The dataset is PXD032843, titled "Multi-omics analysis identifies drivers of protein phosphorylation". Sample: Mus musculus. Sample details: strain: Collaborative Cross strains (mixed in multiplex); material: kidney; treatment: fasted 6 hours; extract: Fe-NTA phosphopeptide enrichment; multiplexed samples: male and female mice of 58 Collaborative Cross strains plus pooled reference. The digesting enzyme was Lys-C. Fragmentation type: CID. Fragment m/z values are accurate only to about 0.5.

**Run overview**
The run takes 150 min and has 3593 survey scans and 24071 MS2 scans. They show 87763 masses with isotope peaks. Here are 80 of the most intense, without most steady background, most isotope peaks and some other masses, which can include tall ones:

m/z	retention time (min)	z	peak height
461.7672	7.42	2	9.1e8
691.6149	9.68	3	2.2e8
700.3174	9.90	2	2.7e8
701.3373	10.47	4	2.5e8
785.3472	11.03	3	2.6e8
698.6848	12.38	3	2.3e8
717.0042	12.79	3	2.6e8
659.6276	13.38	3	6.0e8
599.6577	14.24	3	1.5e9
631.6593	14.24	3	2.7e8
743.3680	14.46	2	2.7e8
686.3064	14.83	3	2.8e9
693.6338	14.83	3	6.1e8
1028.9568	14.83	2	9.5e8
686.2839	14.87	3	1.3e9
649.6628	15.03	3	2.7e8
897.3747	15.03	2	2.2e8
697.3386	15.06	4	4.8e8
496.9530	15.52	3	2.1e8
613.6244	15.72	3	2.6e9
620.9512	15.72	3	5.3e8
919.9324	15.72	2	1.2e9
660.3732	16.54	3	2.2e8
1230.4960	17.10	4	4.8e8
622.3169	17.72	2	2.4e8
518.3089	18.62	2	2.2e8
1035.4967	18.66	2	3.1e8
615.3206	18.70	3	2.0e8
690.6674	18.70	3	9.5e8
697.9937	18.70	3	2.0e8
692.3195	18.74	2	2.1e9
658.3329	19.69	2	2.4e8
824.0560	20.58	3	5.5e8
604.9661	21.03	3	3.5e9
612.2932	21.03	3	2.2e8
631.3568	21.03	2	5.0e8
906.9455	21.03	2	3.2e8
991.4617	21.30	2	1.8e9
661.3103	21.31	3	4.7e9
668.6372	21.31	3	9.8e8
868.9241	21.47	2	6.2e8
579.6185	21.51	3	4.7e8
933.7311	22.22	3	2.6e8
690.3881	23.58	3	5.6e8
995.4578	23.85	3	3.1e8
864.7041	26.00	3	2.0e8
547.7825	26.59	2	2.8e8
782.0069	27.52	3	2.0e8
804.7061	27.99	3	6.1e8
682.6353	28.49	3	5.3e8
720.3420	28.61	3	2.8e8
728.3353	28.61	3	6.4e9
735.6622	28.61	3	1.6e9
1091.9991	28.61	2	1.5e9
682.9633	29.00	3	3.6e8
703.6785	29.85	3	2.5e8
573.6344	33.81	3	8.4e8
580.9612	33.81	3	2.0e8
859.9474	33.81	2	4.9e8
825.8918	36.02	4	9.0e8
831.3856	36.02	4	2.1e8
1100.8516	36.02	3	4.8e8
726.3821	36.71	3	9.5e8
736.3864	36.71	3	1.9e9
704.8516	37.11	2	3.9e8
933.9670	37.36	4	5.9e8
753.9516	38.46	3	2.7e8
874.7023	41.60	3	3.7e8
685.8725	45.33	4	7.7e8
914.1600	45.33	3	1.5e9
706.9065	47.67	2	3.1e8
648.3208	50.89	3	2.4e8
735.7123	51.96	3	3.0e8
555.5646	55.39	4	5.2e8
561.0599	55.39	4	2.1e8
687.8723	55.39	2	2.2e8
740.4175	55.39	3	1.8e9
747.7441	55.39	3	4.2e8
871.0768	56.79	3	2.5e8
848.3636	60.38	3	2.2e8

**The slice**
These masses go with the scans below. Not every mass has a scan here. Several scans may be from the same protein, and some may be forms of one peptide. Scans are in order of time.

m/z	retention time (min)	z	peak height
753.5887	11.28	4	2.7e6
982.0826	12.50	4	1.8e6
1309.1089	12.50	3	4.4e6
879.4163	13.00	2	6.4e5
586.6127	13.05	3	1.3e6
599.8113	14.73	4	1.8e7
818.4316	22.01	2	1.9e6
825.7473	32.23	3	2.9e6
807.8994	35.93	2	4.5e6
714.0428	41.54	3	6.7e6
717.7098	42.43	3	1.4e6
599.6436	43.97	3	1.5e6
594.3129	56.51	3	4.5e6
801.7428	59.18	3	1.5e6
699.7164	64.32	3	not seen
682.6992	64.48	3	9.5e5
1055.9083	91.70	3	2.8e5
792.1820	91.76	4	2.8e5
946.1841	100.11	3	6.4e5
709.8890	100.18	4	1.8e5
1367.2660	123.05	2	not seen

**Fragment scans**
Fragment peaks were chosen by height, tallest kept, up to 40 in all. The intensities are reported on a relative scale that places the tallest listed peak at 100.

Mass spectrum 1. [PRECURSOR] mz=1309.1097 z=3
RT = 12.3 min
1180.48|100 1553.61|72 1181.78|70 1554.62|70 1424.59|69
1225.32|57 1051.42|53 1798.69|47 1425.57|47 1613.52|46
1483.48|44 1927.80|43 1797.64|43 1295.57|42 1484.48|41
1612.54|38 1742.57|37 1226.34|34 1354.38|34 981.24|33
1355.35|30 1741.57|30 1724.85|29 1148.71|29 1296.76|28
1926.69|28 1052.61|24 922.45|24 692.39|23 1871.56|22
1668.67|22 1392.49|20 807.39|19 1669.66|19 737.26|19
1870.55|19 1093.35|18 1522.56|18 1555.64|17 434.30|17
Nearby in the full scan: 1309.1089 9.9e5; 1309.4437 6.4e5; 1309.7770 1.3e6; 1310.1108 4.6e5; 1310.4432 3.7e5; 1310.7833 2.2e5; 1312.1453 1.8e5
Peptide matches:
1. [+304.2071]-EEEDDEEDEEDEEEEEEEEDEDEEEDDDD (secure, 99%)
Peak identities:
1180.48|100 [b7] 1553.61|72 [b10] 1181.78|70 [?] 1554.62|70 [b10 isotope] 1424.59|69 [b9]
1225.32|57 [y10] 1051.42|53 [b6] 1798.69|47 [b12 isotope] 1425.57|47 [b9 isotope] 1613.52|46 [y13 isotope]
1483.48|44 [y12] 1927.80|43 [?] 1797.64|43 [b12] 1295.57|42 [b8] 1484.48|41 [y12 isotope]
1612.54|38 [y13] 1742.57|37 [y14 isotope] 1226.34|34 [y10 isotope] 1354.38|34 [y11] 981.24|33 [y8]
1355.35|30 [y11 isotope] 1741.57|30 [y14] 1724.85|29 [?] 1148.71|29 [b16-H2O^2] 1296.76|28 [b8 isotope]
1926.69|28 [b13] 1052.61|24 [b6 isotope] 922.45|24 [b5] 692.39|23 [b3] 1871.56|22 [y15 isotope]
1668.67|22 [b11] 1392.49|20 [?] 807.39|19 [b4] 1669.66|19 [b11 isotope] 737.26|19 [y6]
1870.55|19 [y15] 1093.35|18 [b15^2 or y9-NH3] 1522.56|18 [?] 1555.64|17 [?] 434.30|17 [b1]

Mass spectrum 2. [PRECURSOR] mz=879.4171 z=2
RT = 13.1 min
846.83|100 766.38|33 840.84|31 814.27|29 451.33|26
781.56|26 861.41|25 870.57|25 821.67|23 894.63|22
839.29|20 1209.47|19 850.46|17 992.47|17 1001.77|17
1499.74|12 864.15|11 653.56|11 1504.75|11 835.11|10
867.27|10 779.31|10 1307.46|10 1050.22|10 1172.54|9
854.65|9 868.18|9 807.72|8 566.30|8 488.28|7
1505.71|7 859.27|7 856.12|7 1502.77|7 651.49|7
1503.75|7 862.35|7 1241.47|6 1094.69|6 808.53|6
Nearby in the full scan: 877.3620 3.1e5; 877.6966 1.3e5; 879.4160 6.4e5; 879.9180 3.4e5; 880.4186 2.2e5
Peptide matches:
1. [+304.2071]-NS[+79.9663]YQDAEDK[+304.2071] (secure, 99%)
Peak identities:
846.83|100 [?] 766.38|33 [y4] 840.84|31 [?] 814.27|29 [?] 451.33|26 [y1]
781.56|26 [?] 861.41|25 [?] 870.57|25 [prec-H2O^2] 821.67|23 [?] 894.63|22 [?]
839.29|20 [?] 1209.47|19 [b8-H3PO4] 850.46|17 [?] 992.47|17 [b5 or y6-NH3] 1001.77|17 [?]
1499.74|12 [?] 864.15|11 [?] 653.56|11 [?] 1504.75|11 [?] 835.11|10 [?]
867.27|10 [?] 779.31|10 [b4-H3PO4] 1307.46|10 [b8] 1050.22|10 [?] 1172.54|9 [y7]
854.65|9 [?] 868.18|9 [?] 807.72|8 [?] 566.30|8 [y2] 488.28|7 [b2-H3PO4]
1505.71|7 [?] 859.27|7 [b4-H2O] 856.12|7 [?] 1502.77|7 [?] 651.49|7 [b3-H3PO4]
1503.75|7 [?] 862.35|7 [?] 1241.47|6 [y8-H3PO4] 1094.69|6 [?] 808.53|6 [?]

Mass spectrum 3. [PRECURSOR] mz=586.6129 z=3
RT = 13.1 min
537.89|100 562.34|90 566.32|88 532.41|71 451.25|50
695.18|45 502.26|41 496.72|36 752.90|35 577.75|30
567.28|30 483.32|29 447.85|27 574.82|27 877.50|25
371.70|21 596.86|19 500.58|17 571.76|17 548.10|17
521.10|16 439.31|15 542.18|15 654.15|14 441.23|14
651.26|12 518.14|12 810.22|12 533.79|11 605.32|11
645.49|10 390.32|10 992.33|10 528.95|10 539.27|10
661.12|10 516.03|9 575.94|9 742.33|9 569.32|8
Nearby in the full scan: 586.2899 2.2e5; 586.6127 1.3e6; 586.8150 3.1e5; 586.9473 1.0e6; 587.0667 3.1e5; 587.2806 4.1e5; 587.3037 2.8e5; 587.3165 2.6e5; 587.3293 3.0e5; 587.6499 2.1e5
Peptide matches:
1. [+304.2071]-NS[+79.9663]YQDAEDK[+304.2071] (secure, 99%)
Peak identities:
537.89|100 [?] 562.34|90 [?] 566.32|88 [y2] 532.41|71 [b6^2] 451.25|50 [y1]
695.18|45 [y3] 502.26|41 [?] 496.72|36 [b5^2] 752.90|35 [?] 577.75|30 [?]
567.28|30 [y2 isotope] 483.32|29 [b6-H3PO4^2] 447.85|27 [b5-H3PO4^2] 574.82|27 [?] 877.50|25 [b4]
371.70|21 [?] 596.86|19 [b7^2] 500.58|17 [?] 571.76|17 [?] 548.10|17 [?]
521.10|16 [?] 439.31|15 [b4^2] 542.18|15 [?] 654.15|14 [b8^2] 441.23|14 [y5^2]
651.26|12 [b3-H3PO4] 518.14|12 [?] 810.22|12 [?] 533.79|11 [?] 605.32|11 [b8-H3PO4^2]
645.49|10 [?] 390.32|10 [b4-H3PO4^2] 992.33|10 [b5] 528.95|10 [?] 539.27|10 [?]
661.12|10 [?] 516.03|9 [?] 575.94|9 [?] 742.33|9 [?] 569.32|8 [?]

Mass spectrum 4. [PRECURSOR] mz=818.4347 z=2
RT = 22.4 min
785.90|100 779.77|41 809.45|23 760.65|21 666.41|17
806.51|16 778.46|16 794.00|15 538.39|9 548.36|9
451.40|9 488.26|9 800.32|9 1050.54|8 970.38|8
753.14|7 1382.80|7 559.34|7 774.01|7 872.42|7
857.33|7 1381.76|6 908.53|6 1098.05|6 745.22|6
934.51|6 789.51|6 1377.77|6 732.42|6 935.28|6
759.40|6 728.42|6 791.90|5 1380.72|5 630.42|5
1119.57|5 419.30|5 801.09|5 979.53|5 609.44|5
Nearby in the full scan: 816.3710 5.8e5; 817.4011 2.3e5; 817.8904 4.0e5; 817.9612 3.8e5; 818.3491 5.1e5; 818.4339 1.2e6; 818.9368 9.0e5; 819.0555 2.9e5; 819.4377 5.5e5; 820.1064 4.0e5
Peptide matches:
1. [+304.2071]-NS[+79.9663]AAELGASK[+304.2071] (secure, 99%)
Peak identities:
785.90|100 [?] 779.77|41 [y5] 809.45|23 [prec-H2O^2] 760.65|21 [?] 666.41|17 [y4]
806.51|16 [?] 778.46|16 [?] 794.00|15 [?] 538.39|9 [y2] 548.36|9 [?]
451.40|9 [y1] 488.26|9 [b2-H3PO4] 800.32|9 [?] 1050.54|8 [y8] 970.38|8 [b6]
753.14|7 [?] 1382.80|7 [?] 559.34|7 [b3-H3PO4] 774.01|7 [?] 872.42|7 [b6-H3PO4]
857.33|7 [b5] 1381.76|6 [?] 908.53|6 [y6] 1098.05|6 [?] 745.22|6 [?]
934.51|6 [?] 789.51|6 [?] 1377.77|6 [?] 732.42|6 [?] 935.28|6 [?]
759.40|6 [b5-H3PO4] 728.42|6 [b4] 791.90|5 [?] 1380.72|5 [?] 630.42|5 [b4-H3PO4]
1119.57|5 [y9-H3PO4] 419.30|5 [b1] 801.09|5 [?] 979.53|5 [y7] 609.44|5 [y3]

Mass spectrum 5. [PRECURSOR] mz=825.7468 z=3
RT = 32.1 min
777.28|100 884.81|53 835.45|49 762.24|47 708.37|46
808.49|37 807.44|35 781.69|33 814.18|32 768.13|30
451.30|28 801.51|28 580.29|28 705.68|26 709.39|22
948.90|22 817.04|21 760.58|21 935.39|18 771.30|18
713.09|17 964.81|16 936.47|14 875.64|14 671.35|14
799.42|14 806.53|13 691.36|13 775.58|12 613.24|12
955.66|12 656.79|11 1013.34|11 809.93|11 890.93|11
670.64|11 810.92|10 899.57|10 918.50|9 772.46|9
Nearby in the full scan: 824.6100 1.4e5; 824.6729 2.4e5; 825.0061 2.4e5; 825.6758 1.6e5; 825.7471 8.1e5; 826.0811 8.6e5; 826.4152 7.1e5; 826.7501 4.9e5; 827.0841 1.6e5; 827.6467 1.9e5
Peptide matches:
1. [+304.2071]-LESHGSS[+79.9663]EESLQVQEK[+304.2071] (outside chance, 35%)
2. [+304.2071]-LESHGS[+79.9663]SEESLQVQEK[+304.2071] (outside chance, 30%)
3. [+304.2071]-LES[+79.9663]HGSSEESLQVQEK[+304.2071] (outside chance, 15%)
4. [+304.2071]-LESHGSSEES[+79.9663]LQVQEK[+304.2071] (outside chance, 15%)
Peak identities, assuming the first:
777.28|100 [?] 884.81|53 [b13^2] 835.45|49 [?] 762.24|47 [?] 708.37|46 [y3]
808.49|37 [?] 807.44|35 [y4] 781.69|33 [?] 814.18|32 [?] 768.13|30 [?]
451.30|28 [y1] 801.51|28 [?] 580.29|28 [y2] 705.68|26 [?] 709.39|22 [y3 isotope]
948.90|22 [b14^2] 817.04|21 [?] 760.58|21 [?] 935.39|18 [y5] 771.30|18 [b4 or b11^2]
713.09|17 [?] 964.81|16 [y14^2] 936.47|14 [?] 875.64|14 [?] 671.35|14 [?]
799.42|14 [?] 806.53|13 [?] 691.36|13 [y3-NH3] 775.58|12 [y11-H3PO4^2] 613.24|12 [?]
955.66|12 [?] 656.79|11 [?] 1013.34|11 [?] 809.93|11 [?] 890.93|11 [?]
670.64|11 [b9^2] 810.92|10 [?] 899.57|10 [b14-H3PO4^2] 918.50|9 [y5-NH3] 772.46|9 [?]

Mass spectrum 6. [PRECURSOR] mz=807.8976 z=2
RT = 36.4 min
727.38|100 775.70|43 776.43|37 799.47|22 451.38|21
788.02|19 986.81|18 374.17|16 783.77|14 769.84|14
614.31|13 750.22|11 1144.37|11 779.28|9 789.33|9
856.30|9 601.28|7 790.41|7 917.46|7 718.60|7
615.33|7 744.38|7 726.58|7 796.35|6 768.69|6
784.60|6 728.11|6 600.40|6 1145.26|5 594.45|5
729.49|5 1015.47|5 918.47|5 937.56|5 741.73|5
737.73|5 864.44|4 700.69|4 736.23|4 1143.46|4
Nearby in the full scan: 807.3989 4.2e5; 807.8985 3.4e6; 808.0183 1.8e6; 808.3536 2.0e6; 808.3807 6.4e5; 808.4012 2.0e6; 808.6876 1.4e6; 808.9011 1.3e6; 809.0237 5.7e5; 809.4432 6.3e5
Peptide matches: not identified

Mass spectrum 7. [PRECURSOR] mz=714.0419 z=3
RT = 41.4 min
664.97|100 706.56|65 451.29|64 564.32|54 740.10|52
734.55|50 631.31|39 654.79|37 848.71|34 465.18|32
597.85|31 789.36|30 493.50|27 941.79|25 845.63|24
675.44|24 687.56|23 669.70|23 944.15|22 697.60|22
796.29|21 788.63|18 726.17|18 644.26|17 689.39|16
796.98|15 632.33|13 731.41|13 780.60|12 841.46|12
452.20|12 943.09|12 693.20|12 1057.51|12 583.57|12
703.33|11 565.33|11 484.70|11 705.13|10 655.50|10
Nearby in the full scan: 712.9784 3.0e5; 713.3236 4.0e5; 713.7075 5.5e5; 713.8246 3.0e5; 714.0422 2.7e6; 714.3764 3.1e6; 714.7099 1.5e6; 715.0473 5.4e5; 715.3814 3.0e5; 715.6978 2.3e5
Peptide matches:
1. [+304.2071]-C[+57.0215]PS[+79.9663]PISEHNGLIK[+304.2071] (probable, 95%)
Peak identities:
664.97|100 [?] 706.56|65 [y10^2] 451.29|64 [y1] 564.32|54 [y2] 740.10|52 [b11-H3PO4^2]
734.55|50 [y4] 631.31|39 [b3-H3PO4] 654.79|37 [b9-H3PO4^2] 848.71|34 [y5] 465.18|32 [b1]
597.85|31 [b8-H3PO4^2] 789.36|30 [b11^2 or y12-H3PO4^2] 493.50|27 [y6^2] 941.79|25 [?] 845.63|24 [b12^2]
675.44|24 [?] 687.56|23 [?] 669.70|23 [?] 944.15|22 [?] 697.60|22 [?]
796.29|21 [?] 788.63|18 [?] 726.17|18 [?] 644.26|17 [?] 689.39|16 [?]
796.98|15 [?] 632.33|13 [b3-H3PO4 isotope] 731.41|13 [?] 780.60|12 [?] 841.46|12 [b5-H3PO4]
452.20|12 [y1 isotope] 943.09|12 [?] 693.20|12 [?] 1057.51|12 [b7-H3PO4] 583.57|12 [?]
703.33|11 [?] 565.33|11 [y2 isotope] 484.70|11 [?] 705.13|10 [?] 655.50|10 [?]

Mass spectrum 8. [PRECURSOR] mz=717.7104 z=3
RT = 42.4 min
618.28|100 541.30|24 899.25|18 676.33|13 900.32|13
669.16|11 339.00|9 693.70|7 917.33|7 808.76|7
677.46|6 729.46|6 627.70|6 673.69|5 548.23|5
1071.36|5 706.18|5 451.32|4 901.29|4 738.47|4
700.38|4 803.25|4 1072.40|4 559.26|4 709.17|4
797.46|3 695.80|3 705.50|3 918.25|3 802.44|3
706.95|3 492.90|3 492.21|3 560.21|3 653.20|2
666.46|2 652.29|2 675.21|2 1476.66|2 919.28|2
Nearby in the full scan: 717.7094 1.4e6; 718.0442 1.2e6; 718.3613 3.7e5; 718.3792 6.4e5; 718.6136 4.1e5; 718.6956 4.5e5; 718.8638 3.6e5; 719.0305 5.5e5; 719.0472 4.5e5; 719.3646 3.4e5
Peptide matches:
1. [+304.2071]-C[+57.0215]SS[+79.9663]PTPGPPPLPQK[+304.2071] (uncertain, 55%)
2. [+304.2071]-C[+57.0215]S[+79.9663]SPTPGPPPLPQK[+304.2071] (outside chance, 15%)
3. [+304.2071]-C[+57.0215]SSPT[+79.9663]PGPPPLPQK[+304.2071] (outside chance, 5%)
Peak identities, assuming the first:
618.28|100 [y9^2] 541.30|24 [y7^2] 899.25|18 [b5-H2O] 676.33|13 [y3] 900.32|13 [b5-H2O isotope]
669.16|11 [?] 339.00|9 [y3^2] 693.70|7 [?] 917.33|7 [b5] 808.76|7 [?]
677.46|6 [y3 isotope] 729.46|6 [b11-H2O^2] 627.70|6 [?] 673.69|5 [?] 548.23|5 [?]
1071.36|5 [b7] 706.18|5 [?] 451.32|4 [y1] 901.29|4 [?] 738.47|4 [?]
700.38|4 [?] 803.25|4 [?] 1072.40|4 [b7 isotope] 559.26|4 [?] 709.17|4 [?]
797.46|3 [?] 695.80|3 [?] 705.50|3 [?] 918.25|3 [b5 isotope] 802.44|3 [?]
706.95|3 [?] 492.90|3 [?] 492.21|3 [?] 560.21|3 [?] 653.20|2 [?]
666.46|2 [?] 652.29|2 [?] 675.21|2 [?] 1476.66|2 [?] 919.28|2 [?]

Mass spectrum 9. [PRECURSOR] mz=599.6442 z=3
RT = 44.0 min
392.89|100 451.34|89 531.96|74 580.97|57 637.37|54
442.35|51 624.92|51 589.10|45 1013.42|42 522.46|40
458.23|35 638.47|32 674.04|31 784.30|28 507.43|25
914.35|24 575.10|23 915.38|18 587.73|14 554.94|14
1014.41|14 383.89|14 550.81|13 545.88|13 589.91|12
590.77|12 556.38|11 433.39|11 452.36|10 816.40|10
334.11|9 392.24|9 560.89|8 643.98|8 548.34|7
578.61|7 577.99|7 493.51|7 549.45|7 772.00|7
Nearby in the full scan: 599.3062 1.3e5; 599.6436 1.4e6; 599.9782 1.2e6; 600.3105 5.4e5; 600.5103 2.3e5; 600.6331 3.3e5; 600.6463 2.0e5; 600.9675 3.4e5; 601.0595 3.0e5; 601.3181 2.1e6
Peptide matches:
1. [+304.2071]-TIS[+79.9663]PMVM[+15.9949]DAK[+304.2071] (probable, 90%)
2. [+304.2071]-T[+79.9663]ISPMVM[+15.9949]DAK[+304.2071] (outside chance, 10%)
Peak identities, assuming the first:
392.89|100 [y4^2] 451.34|89 [y1] 531.96|74 [b7-H3PO4^2] 580.97|57 [b7^2] 637.37|54 [y3]
442.35|51 [y5^2] 624.92|51 [b9-H3PO4^2] 589.10|45 [?] 1013.42|42 [b6] 522.46|40 [y2]
458.23|35 [?] 638.47|32 [?] 674.04|31 [b9^2] 784.30|28 [y4] 507.43|25 [b6^2]
914.35|24 [b5] 575.10|23 [?] 915.38|18 [?] 587.73|14 [?] 554.94|14 [?]
1014.41|14 [?] 383.89|14 [?] 550.81|13 [?] 545.88|13 [?] 589.91|12 [?]
590.77|12 [?] 556.38|11 [y7^2] 433.39|11 [?] 452.36|10 [y1 isotope] 816.40|10 [b5-H3PO4]
334.11|9 [?] 392.24|9 [b4^2] 560.89|8 [?] 643.98|8 [?] 548.34|7 [?]
578.61|7 [?] 577.99|7 [?] 493.51|7 [?] 549.45|7 [?] 772.00|7 [?]

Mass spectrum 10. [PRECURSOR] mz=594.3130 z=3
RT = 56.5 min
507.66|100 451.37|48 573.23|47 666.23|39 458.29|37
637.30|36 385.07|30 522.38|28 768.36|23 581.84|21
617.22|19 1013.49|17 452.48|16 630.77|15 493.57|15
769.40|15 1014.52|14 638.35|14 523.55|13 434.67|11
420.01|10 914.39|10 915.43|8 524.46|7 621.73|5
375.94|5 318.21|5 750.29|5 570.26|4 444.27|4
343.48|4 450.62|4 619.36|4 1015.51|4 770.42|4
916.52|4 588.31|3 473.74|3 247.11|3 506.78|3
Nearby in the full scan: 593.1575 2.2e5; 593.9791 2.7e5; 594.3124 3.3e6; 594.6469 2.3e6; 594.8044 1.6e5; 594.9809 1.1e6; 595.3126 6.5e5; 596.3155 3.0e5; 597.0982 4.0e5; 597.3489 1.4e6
Relative to scan 9, this peptide measures about 15.99 Da lighter. Shared peaks include that scan's b5, b6, b6^2, y1, y2 and y3. Moved by the same mass, divided by the ion's charge: that scan's b7^2 to 573.23, b9^2 to 666.23, y4 to 768.36, y5^2 to 434.67.
Peptide matches:
1. [+304.2071]-TIS[+79.9663]PMVMDAK[+304.2071] (probable, 85%)
2. [+304.2071]-T[+79.9663]ISPMVMDAK[+304.2071] (outside chance, 15%)
Peak identities, assuming the first:
507.66|100 [b6^2] 451.37|48 [y1] 573.23|47 [b7^2] 666.23|39 [b9^2] 458.29|37 [?]
637.30|36 [y3] 385.07|30 [?] 522.38|28 [y2] 768.36|23 [y4] 581.84|21 [?]
617.22|19 [b9-H3PO4^2] 1013.49|17 [b6] 452.48|16 [y1 isotope] 630.77|15 [b8^2] 493.57|15 [?]
769.40|15 [y4 isotope] 1014.52|14 [?] 638.35|14 [y3 isotope] 523.55|13 [y2 isotope] 434.67|11 [y5^2]
420.01|10 [?] 914.39|10 [b5] 915.43|8 [?] 524.46|7 [?] 621.73|5 [?]
375.94|5 [?] 318.21|5 [?] 750.29|5 [y4-H2O] 570.26|4 [?] 444.27|4 [?]
343.48|4 [?] 450.62|4 [?] 619.36|4 [y3-H2O] 1015.51|4 [?] 770.42|4 [?]
916.52|4 [?] 588.31|3 [b3-H3PO4] 473.74|3 [?] 247.11|3 [?] 506.78|3 [?]

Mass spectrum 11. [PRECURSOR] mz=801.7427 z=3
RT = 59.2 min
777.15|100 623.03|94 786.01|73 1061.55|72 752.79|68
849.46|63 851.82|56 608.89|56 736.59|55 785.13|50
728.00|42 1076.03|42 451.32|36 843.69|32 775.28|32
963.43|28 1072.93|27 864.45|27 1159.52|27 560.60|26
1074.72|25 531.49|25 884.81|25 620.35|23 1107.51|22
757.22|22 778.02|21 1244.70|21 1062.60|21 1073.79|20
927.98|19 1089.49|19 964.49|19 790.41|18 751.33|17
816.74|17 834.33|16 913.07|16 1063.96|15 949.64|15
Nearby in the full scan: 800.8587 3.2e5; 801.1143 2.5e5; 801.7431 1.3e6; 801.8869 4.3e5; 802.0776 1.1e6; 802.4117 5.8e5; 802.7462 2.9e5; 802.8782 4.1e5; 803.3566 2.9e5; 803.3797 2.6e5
Peptide matches:
1. [+304.2071]-LSDMIVSGHPIDSES[+79.9663]K[+304.2071] (favoured, 80%)
2. [+304.2071]-LSDMIVSGHPIDS[+79.9663]ESK[+304.2071] (outside chance, 20%)
Peak identities, assuming the first:
777.15|100 [?] 623.03|94 [b9^2] 786.01|73 [?] 1061.55|72 [y7-H3PO4] 752.79|68 [?]
849.46|63 [?] 851.82|56 [?] 608.89|56 [?] 736.59|55 [?] 785.13|50 [?]
728.00|42 [b11^2] 1076.03|42 [?] 451.32|36 [y1] 843.69|32 [y13-H3PO4^2] 775.28|32 [?]
963.43|28 [b6] 1072.93|27 [?] 864.45|27 [b5] 1159.52|27 [y7] 560.60|26 [?]
1074.72|25 [?] 531.49|25 [?] 884.81|25 [?] 620.35|23 [b3] 1107.51|22 [b8]
757.22|22 [?] 778.02|21 [?] 1244.70|21 [b9] 1062.60|21 [?] 1073.79|20 [?]
927.98|19 [b15-H3PO4^2] 1089.49|19 [?] 964.49|19 [?] 790.41|18 [?] 751.33|17 [b4]
816.74|17 [?] 834.33|16 [y4] 913.07|16 [?] 1063.96|15 [?] 949.64|15 [?]

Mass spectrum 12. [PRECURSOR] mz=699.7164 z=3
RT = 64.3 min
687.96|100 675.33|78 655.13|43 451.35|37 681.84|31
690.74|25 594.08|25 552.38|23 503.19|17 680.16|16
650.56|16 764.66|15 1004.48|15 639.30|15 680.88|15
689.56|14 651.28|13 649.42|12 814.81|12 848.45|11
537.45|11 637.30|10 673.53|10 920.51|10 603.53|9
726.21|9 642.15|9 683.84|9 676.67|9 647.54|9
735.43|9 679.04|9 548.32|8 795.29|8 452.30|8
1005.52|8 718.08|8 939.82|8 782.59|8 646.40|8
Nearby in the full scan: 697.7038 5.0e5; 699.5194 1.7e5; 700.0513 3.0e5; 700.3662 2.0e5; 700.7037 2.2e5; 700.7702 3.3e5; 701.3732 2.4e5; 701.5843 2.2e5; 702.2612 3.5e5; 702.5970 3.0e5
Peptide matches:
1. [+304.2071]-ETSIIGVS[+79.9663]LSSSTK[+304.2071] (favoured, 65%)
2. [+304.2071]-ETSIIGVSLS[+79.9663]SSTK[+304.2071] (outside chance, 20%)
3. [+304.2071]-ETSIIGVSLSS[+79.9663]STK[+304.2071] (outside chance, 10%)
Peak identities, assuming the first:
687.96|100 [?] 675.33|78 [?] 655.13|43 [?] 451.35|37 [y1] 681.84|31 [y10^2]
690.74|25 [?] 594.08|25 [b9-H3PO4^2] 552.38|23 [y2] 503.19|17 [?] 680.16|16 [?]
650.56|16 [?] 764.66|15 [?] 1004.48|15 [b7] 639.30|15 [y3] 680.88|15 [b11-H3PO4^2]
689.56|14 [y11-H3PO4^2] 651.28|13 [?] 649.42|12 [?] 814.81|12 [?] 848.45|11 [b5]
537.45|11 [b8-H3PO4^2] 637.30|10 [b10-H3PO4^2] 673.53|10 [?] 920.51|10 [?] 603.53|9 [?]
726.21|9 [y4] 642.15|9 [?] 683.84|9 [?] 676.67|9 [?] 647.54|9 [?]
735.43|9 [b4] 679.04|9 [?] 548.32|8 [?] 795.29|8 [?] 452.30|8 [y1 isotope]
1005.52|8 [b7 isotope] 718.08|8 [?] 939.82|8 [?] 782.59|8 [?] 646.40|8 [?]

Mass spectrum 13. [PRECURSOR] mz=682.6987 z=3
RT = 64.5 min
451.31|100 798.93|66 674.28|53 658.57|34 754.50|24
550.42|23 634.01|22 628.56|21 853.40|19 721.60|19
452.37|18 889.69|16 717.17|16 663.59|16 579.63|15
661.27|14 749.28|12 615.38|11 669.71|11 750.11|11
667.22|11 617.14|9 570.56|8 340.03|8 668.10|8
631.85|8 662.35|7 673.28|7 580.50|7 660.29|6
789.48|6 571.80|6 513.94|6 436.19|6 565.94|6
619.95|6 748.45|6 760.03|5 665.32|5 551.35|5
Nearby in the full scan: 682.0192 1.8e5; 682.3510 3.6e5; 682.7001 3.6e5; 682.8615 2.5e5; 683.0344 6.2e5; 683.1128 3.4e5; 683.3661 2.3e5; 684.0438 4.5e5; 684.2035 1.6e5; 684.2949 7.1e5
Peptide matches:
1. [+304.2071]-MPSS[+79.9663]EPELIQVK[+304.2071] (favoured, 65%)
2. [+304.2071]-MPS[+79.9663]SEPELIQVK[+304.2071] (outside chance, 35%)
Peak identities, assuming the first:
451.31|100 [y1] 798.93|66 [?] 674.28|53 [?] 658.57|34 [?] 754.50|24 [?]
550.42|23 [y2] 634.01|22 [?] 628.56|21 [b8^2] 853.40|19 [?] 721.60|19 [?]
452.37|18 [y1 isotope] 889.69|16 [?] 717.17|16 [?] 663.59|16 [?] 579.63|15 [b8-H3PO4^2]
661.27|14 [?] 749.28|12 [?] 615.38|11 [?] 669.71|11 [?] 750.11|11 [?]
667.22|11 [?] 617.14|9 [?] 570.56|8 [?] 340.03|8 [y3^2] 668.10|8 [?]
631.85|8 [?] 662.35|7 [?] 673.28|7 [?] 580.50|7 [?] 660.29|6 [?]
789.48|6 [b11-H2O^2] 571.80|6 [?] 513.94|6 [?] 436.19|6 [b1] 565.94|6 [y7^2]
619.95|6 [?] 748.45|6 [?] 760.03|5 [?] 665.32|5 [?] 551.35|5 [y2 isotope]

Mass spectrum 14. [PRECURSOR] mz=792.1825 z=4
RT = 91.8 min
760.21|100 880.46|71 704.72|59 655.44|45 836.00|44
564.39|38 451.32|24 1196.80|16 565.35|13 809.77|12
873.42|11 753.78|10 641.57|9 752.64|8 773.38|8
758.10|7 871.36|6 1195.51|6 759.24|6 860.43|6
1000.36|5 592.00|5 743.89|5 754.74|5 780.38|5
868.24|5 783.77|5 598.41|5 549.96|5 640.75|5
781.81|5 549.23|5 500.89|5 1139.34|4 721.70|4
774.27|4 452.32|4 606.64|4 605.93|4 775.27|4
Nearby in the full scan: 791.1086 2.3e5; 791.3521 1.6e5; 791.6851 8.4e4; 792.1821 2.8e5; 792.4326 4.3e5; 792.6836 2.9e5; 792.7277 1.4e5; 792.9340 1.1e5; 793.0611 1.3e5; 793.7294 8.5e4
Peptide matches:
1. [+304.2071]-GIEGAQAS[+79.9663]PLVPGAGEIINTDNIIK[+304.2071] (probable, 90%)
Peak identities:
760.21|100 [?] 880.46|71 [y14^2] 704.72|59 [?] 655.44|45 [?] 836.00|44 [?]
564.39|38 [y2] 451.32|24 [y1] 1196.80|16 [?] 565.35|13 [y2 isotope] 809.77|12 [?]
873.42|11 [?] 753.78|10 [?] 641.57|9 [?] 752.64|8 [?] 773.38|8 [?]
758.10|7 [?] 871.36|6 [?] 1195.51|6 [b9] 759.24|6 [?] 860.43|6 [b6]
1000.36|5 [?] 592.00|5 [?] 743.89|5 [b12-H2O^2] 754.74|5 [?] 780.38|5 [?]
868.24|5 [?] 783.77|5 [?] 598.41|5 [?] 549.96|5 [?] 640.75|5 [?]
781.81|5 [?] 549.23|5 [?] 500.89|5 [?] 1139.34|4 [b21-H3PO4^2] 721.70|4 [?]
774.27|4 [?] 452.32|4 [y1 isotope] 606.64|4 [?] 605.93|4 [?] 775.27|4 [?]

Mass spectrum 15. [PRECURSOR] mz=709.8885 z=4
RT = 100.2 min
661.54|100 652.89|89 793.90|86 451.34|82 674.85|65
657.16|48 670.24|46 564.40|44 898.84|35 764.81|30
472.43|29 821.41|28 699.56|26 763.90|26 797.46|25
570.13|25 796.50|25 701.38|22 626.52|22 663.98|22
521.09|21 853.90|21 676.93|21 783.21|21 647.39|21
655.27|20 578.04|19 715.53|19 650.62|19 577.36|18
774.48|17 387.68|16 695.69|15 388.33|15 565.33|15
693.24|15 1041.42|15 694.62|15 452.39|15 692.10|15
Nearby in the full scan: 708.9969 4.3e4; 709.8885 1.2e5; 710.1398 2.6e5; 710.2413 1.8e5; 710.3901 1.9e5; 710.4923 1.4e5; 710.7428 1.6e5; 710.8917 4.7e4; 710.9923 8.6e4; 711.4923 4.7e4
Peptide matches:
1. [+304.2071]-NEVS[+79.9663]LNPLPLATEEGNPLLK[+304.2071] (probable, 90%)
Peak identities:
661.54|100 [?] 652.89|89 [y9^2] 793.90|86 [y12^2] 451.34|82 [y1] 674.85|65 [?]
657.16|48 [?] 670.24|46 [?] 564.40|44 [y2] 898.84|35 [y14^2] 764.81|30 [?]
472.43|29 [?] 821.41|28 [?] 699.56|26 [?] 763.90|26 [?] 797.46|25 [?]
570.13|25 [?] 796.50|25 [?] 701.38|22 [?] 626.52|22 [?] 663.98|22 [?]
521.09|21 [?] 853.90|21 [?] 676.93|21 [?] 783.21|21 [?] 647.39|21 [b3]
655.27|20 [?] 578.04|19 [?] 715.53|19 [?] 650.62|19 [?] 577.36|18 [?]
774.48|17 [y4] 387.68|16 [?] 695.69|15 [?] 388.33|15 [?] 565.33|15 [y2 isotope]
693.24|15 [?] 1041.42|15 [b6] 694.62|15 [?] 452.39|15 [y1 isotope] 692.10|15 [?]

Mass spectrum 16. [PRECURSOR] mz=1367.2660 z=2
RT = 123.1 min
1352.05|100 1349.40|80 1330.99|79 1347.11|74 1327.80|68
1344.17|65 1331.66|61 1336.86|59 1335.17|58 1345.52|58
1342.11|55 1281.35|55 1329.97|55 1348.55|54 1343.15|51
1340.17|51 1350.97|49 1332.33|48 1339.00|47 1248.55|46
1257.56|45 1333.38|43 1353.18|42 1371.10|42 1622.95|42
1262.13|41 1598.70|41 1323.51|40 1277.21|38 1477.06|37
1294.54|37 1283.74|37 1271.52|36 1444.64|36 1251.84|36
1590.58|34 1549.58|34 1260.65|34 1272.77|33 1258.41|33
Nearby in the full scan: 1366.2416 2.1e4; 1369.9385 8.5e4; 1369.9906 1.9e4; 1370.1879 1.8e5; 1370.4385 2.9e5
Peptide matches: unidentified

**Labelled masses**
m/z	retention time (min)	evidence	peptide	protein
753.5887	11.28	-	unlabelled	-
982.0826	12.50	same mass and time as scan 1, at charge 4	[+304.2071]-EEEDDEEDEEDEEEEEEEEDEDEEEDDDD	Hmgb1
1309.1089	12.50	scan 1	[+304.2071]-EEEDDEEDEEDEEEEEEEEDEDEEEDDDD	Hmgb1
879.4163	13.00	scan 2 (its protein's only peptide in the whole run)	[+304.2071]-NS[+79.9663]YQDAEDK[+304.2071]	Cald1 (rests on one peptide)
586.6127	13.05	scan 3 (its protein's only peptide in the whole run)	[+304.2071]-NS[+79.9663]YQDAEDK[+304.2071]	Cald1 (rests on one peptide)
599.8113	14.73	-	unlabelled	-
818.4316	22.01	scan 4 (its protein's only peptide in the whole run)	[+304.2071]-NS[+79.9663]AAELGASK[+304.2071]	She (rests on one peptide)
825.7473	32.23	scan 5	[+304.2071]-LESHGSS[+79.9663]EESLQVQEK[+304.2071] (site uncertain)	Vcan
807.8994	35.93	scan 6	unlabelled	-
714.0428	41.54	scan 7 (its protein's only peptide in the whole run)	[+304.2071]-C[+57.0215]PS[+79.9663]PISEHNGLIK[+304.2071]	Fndc3a (rests on one peptide)
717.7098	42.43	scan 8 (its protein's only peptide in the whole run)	[+304.2071]-C[+57.0215]SS[+79.9663]PTPGPPPLPQK[+304.2071] (uncertain)	Ppfibp2, if the peptide is right (rests on one peptide)
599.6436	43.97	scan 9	[+304.2071]-TIS[+79.9663]PMVM[+15.9949]DAK[+304.2071] (site uncertain)	Vcl
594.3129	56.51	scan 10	[+304.2071]-TIS[+79.9663]PMVMDAK[+304.2071] (site uncertain)	Vcl
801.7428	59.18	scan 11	[+304.2071]-LSDMIVSGHPIDSES[+79.9663]K[+304.2071] (site uncertain)	Vcan
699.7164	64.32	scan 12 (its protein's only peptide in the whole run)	[+304.2071]-ETSIIGVS[+79.9663]LSSSTK[+304.2071] (site uncertain)	Cryz (rests on one peptide)
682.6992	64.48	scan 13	[+304.2071]-MPSS[+79.9663]EPELIQVK[+304.2071] (site uncertain)	Slc1a5
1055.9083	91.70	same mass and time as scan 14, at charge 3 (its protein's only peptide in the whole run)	[+304.2071]-GIEGAQAS[+79.9663]PLVPGAGEIINTDNIIK[+304.2071]	Abcd3 (rests on one peptide)
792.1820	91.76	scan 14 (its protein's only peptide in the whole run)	[+304.2071]-GIEGAQAS[+79.9663]PLVPGAGEIINTDNIIK[+304.2071]	Abcd3 (rests on one peptide)
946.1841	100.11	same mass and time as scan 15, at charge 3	[+304.2071]-NEVS[+79.9663]LNPLPLATEEGNPLLK[+304.2071]	Slc1a5
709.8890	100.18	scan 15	[+304.2071]-NEVS[+79.9663]LNPLPLATEEGNPLLK[+304.2071]	Slc1a5
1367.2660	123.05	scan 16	unlabelled	-

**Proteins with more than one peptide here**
- Scans 5 and 11: 2 peptides of Versican core protein (Vcan, E9PYH0). These scans cover residues 1310-1325 and 2576-2591 of its 3354 residues.
- Scans 13 and 15: 2 peptides of Neutral amino acid transporter B(0) (Slc1a5, P51912). These scans cover residues 503-534 of its 553 residues.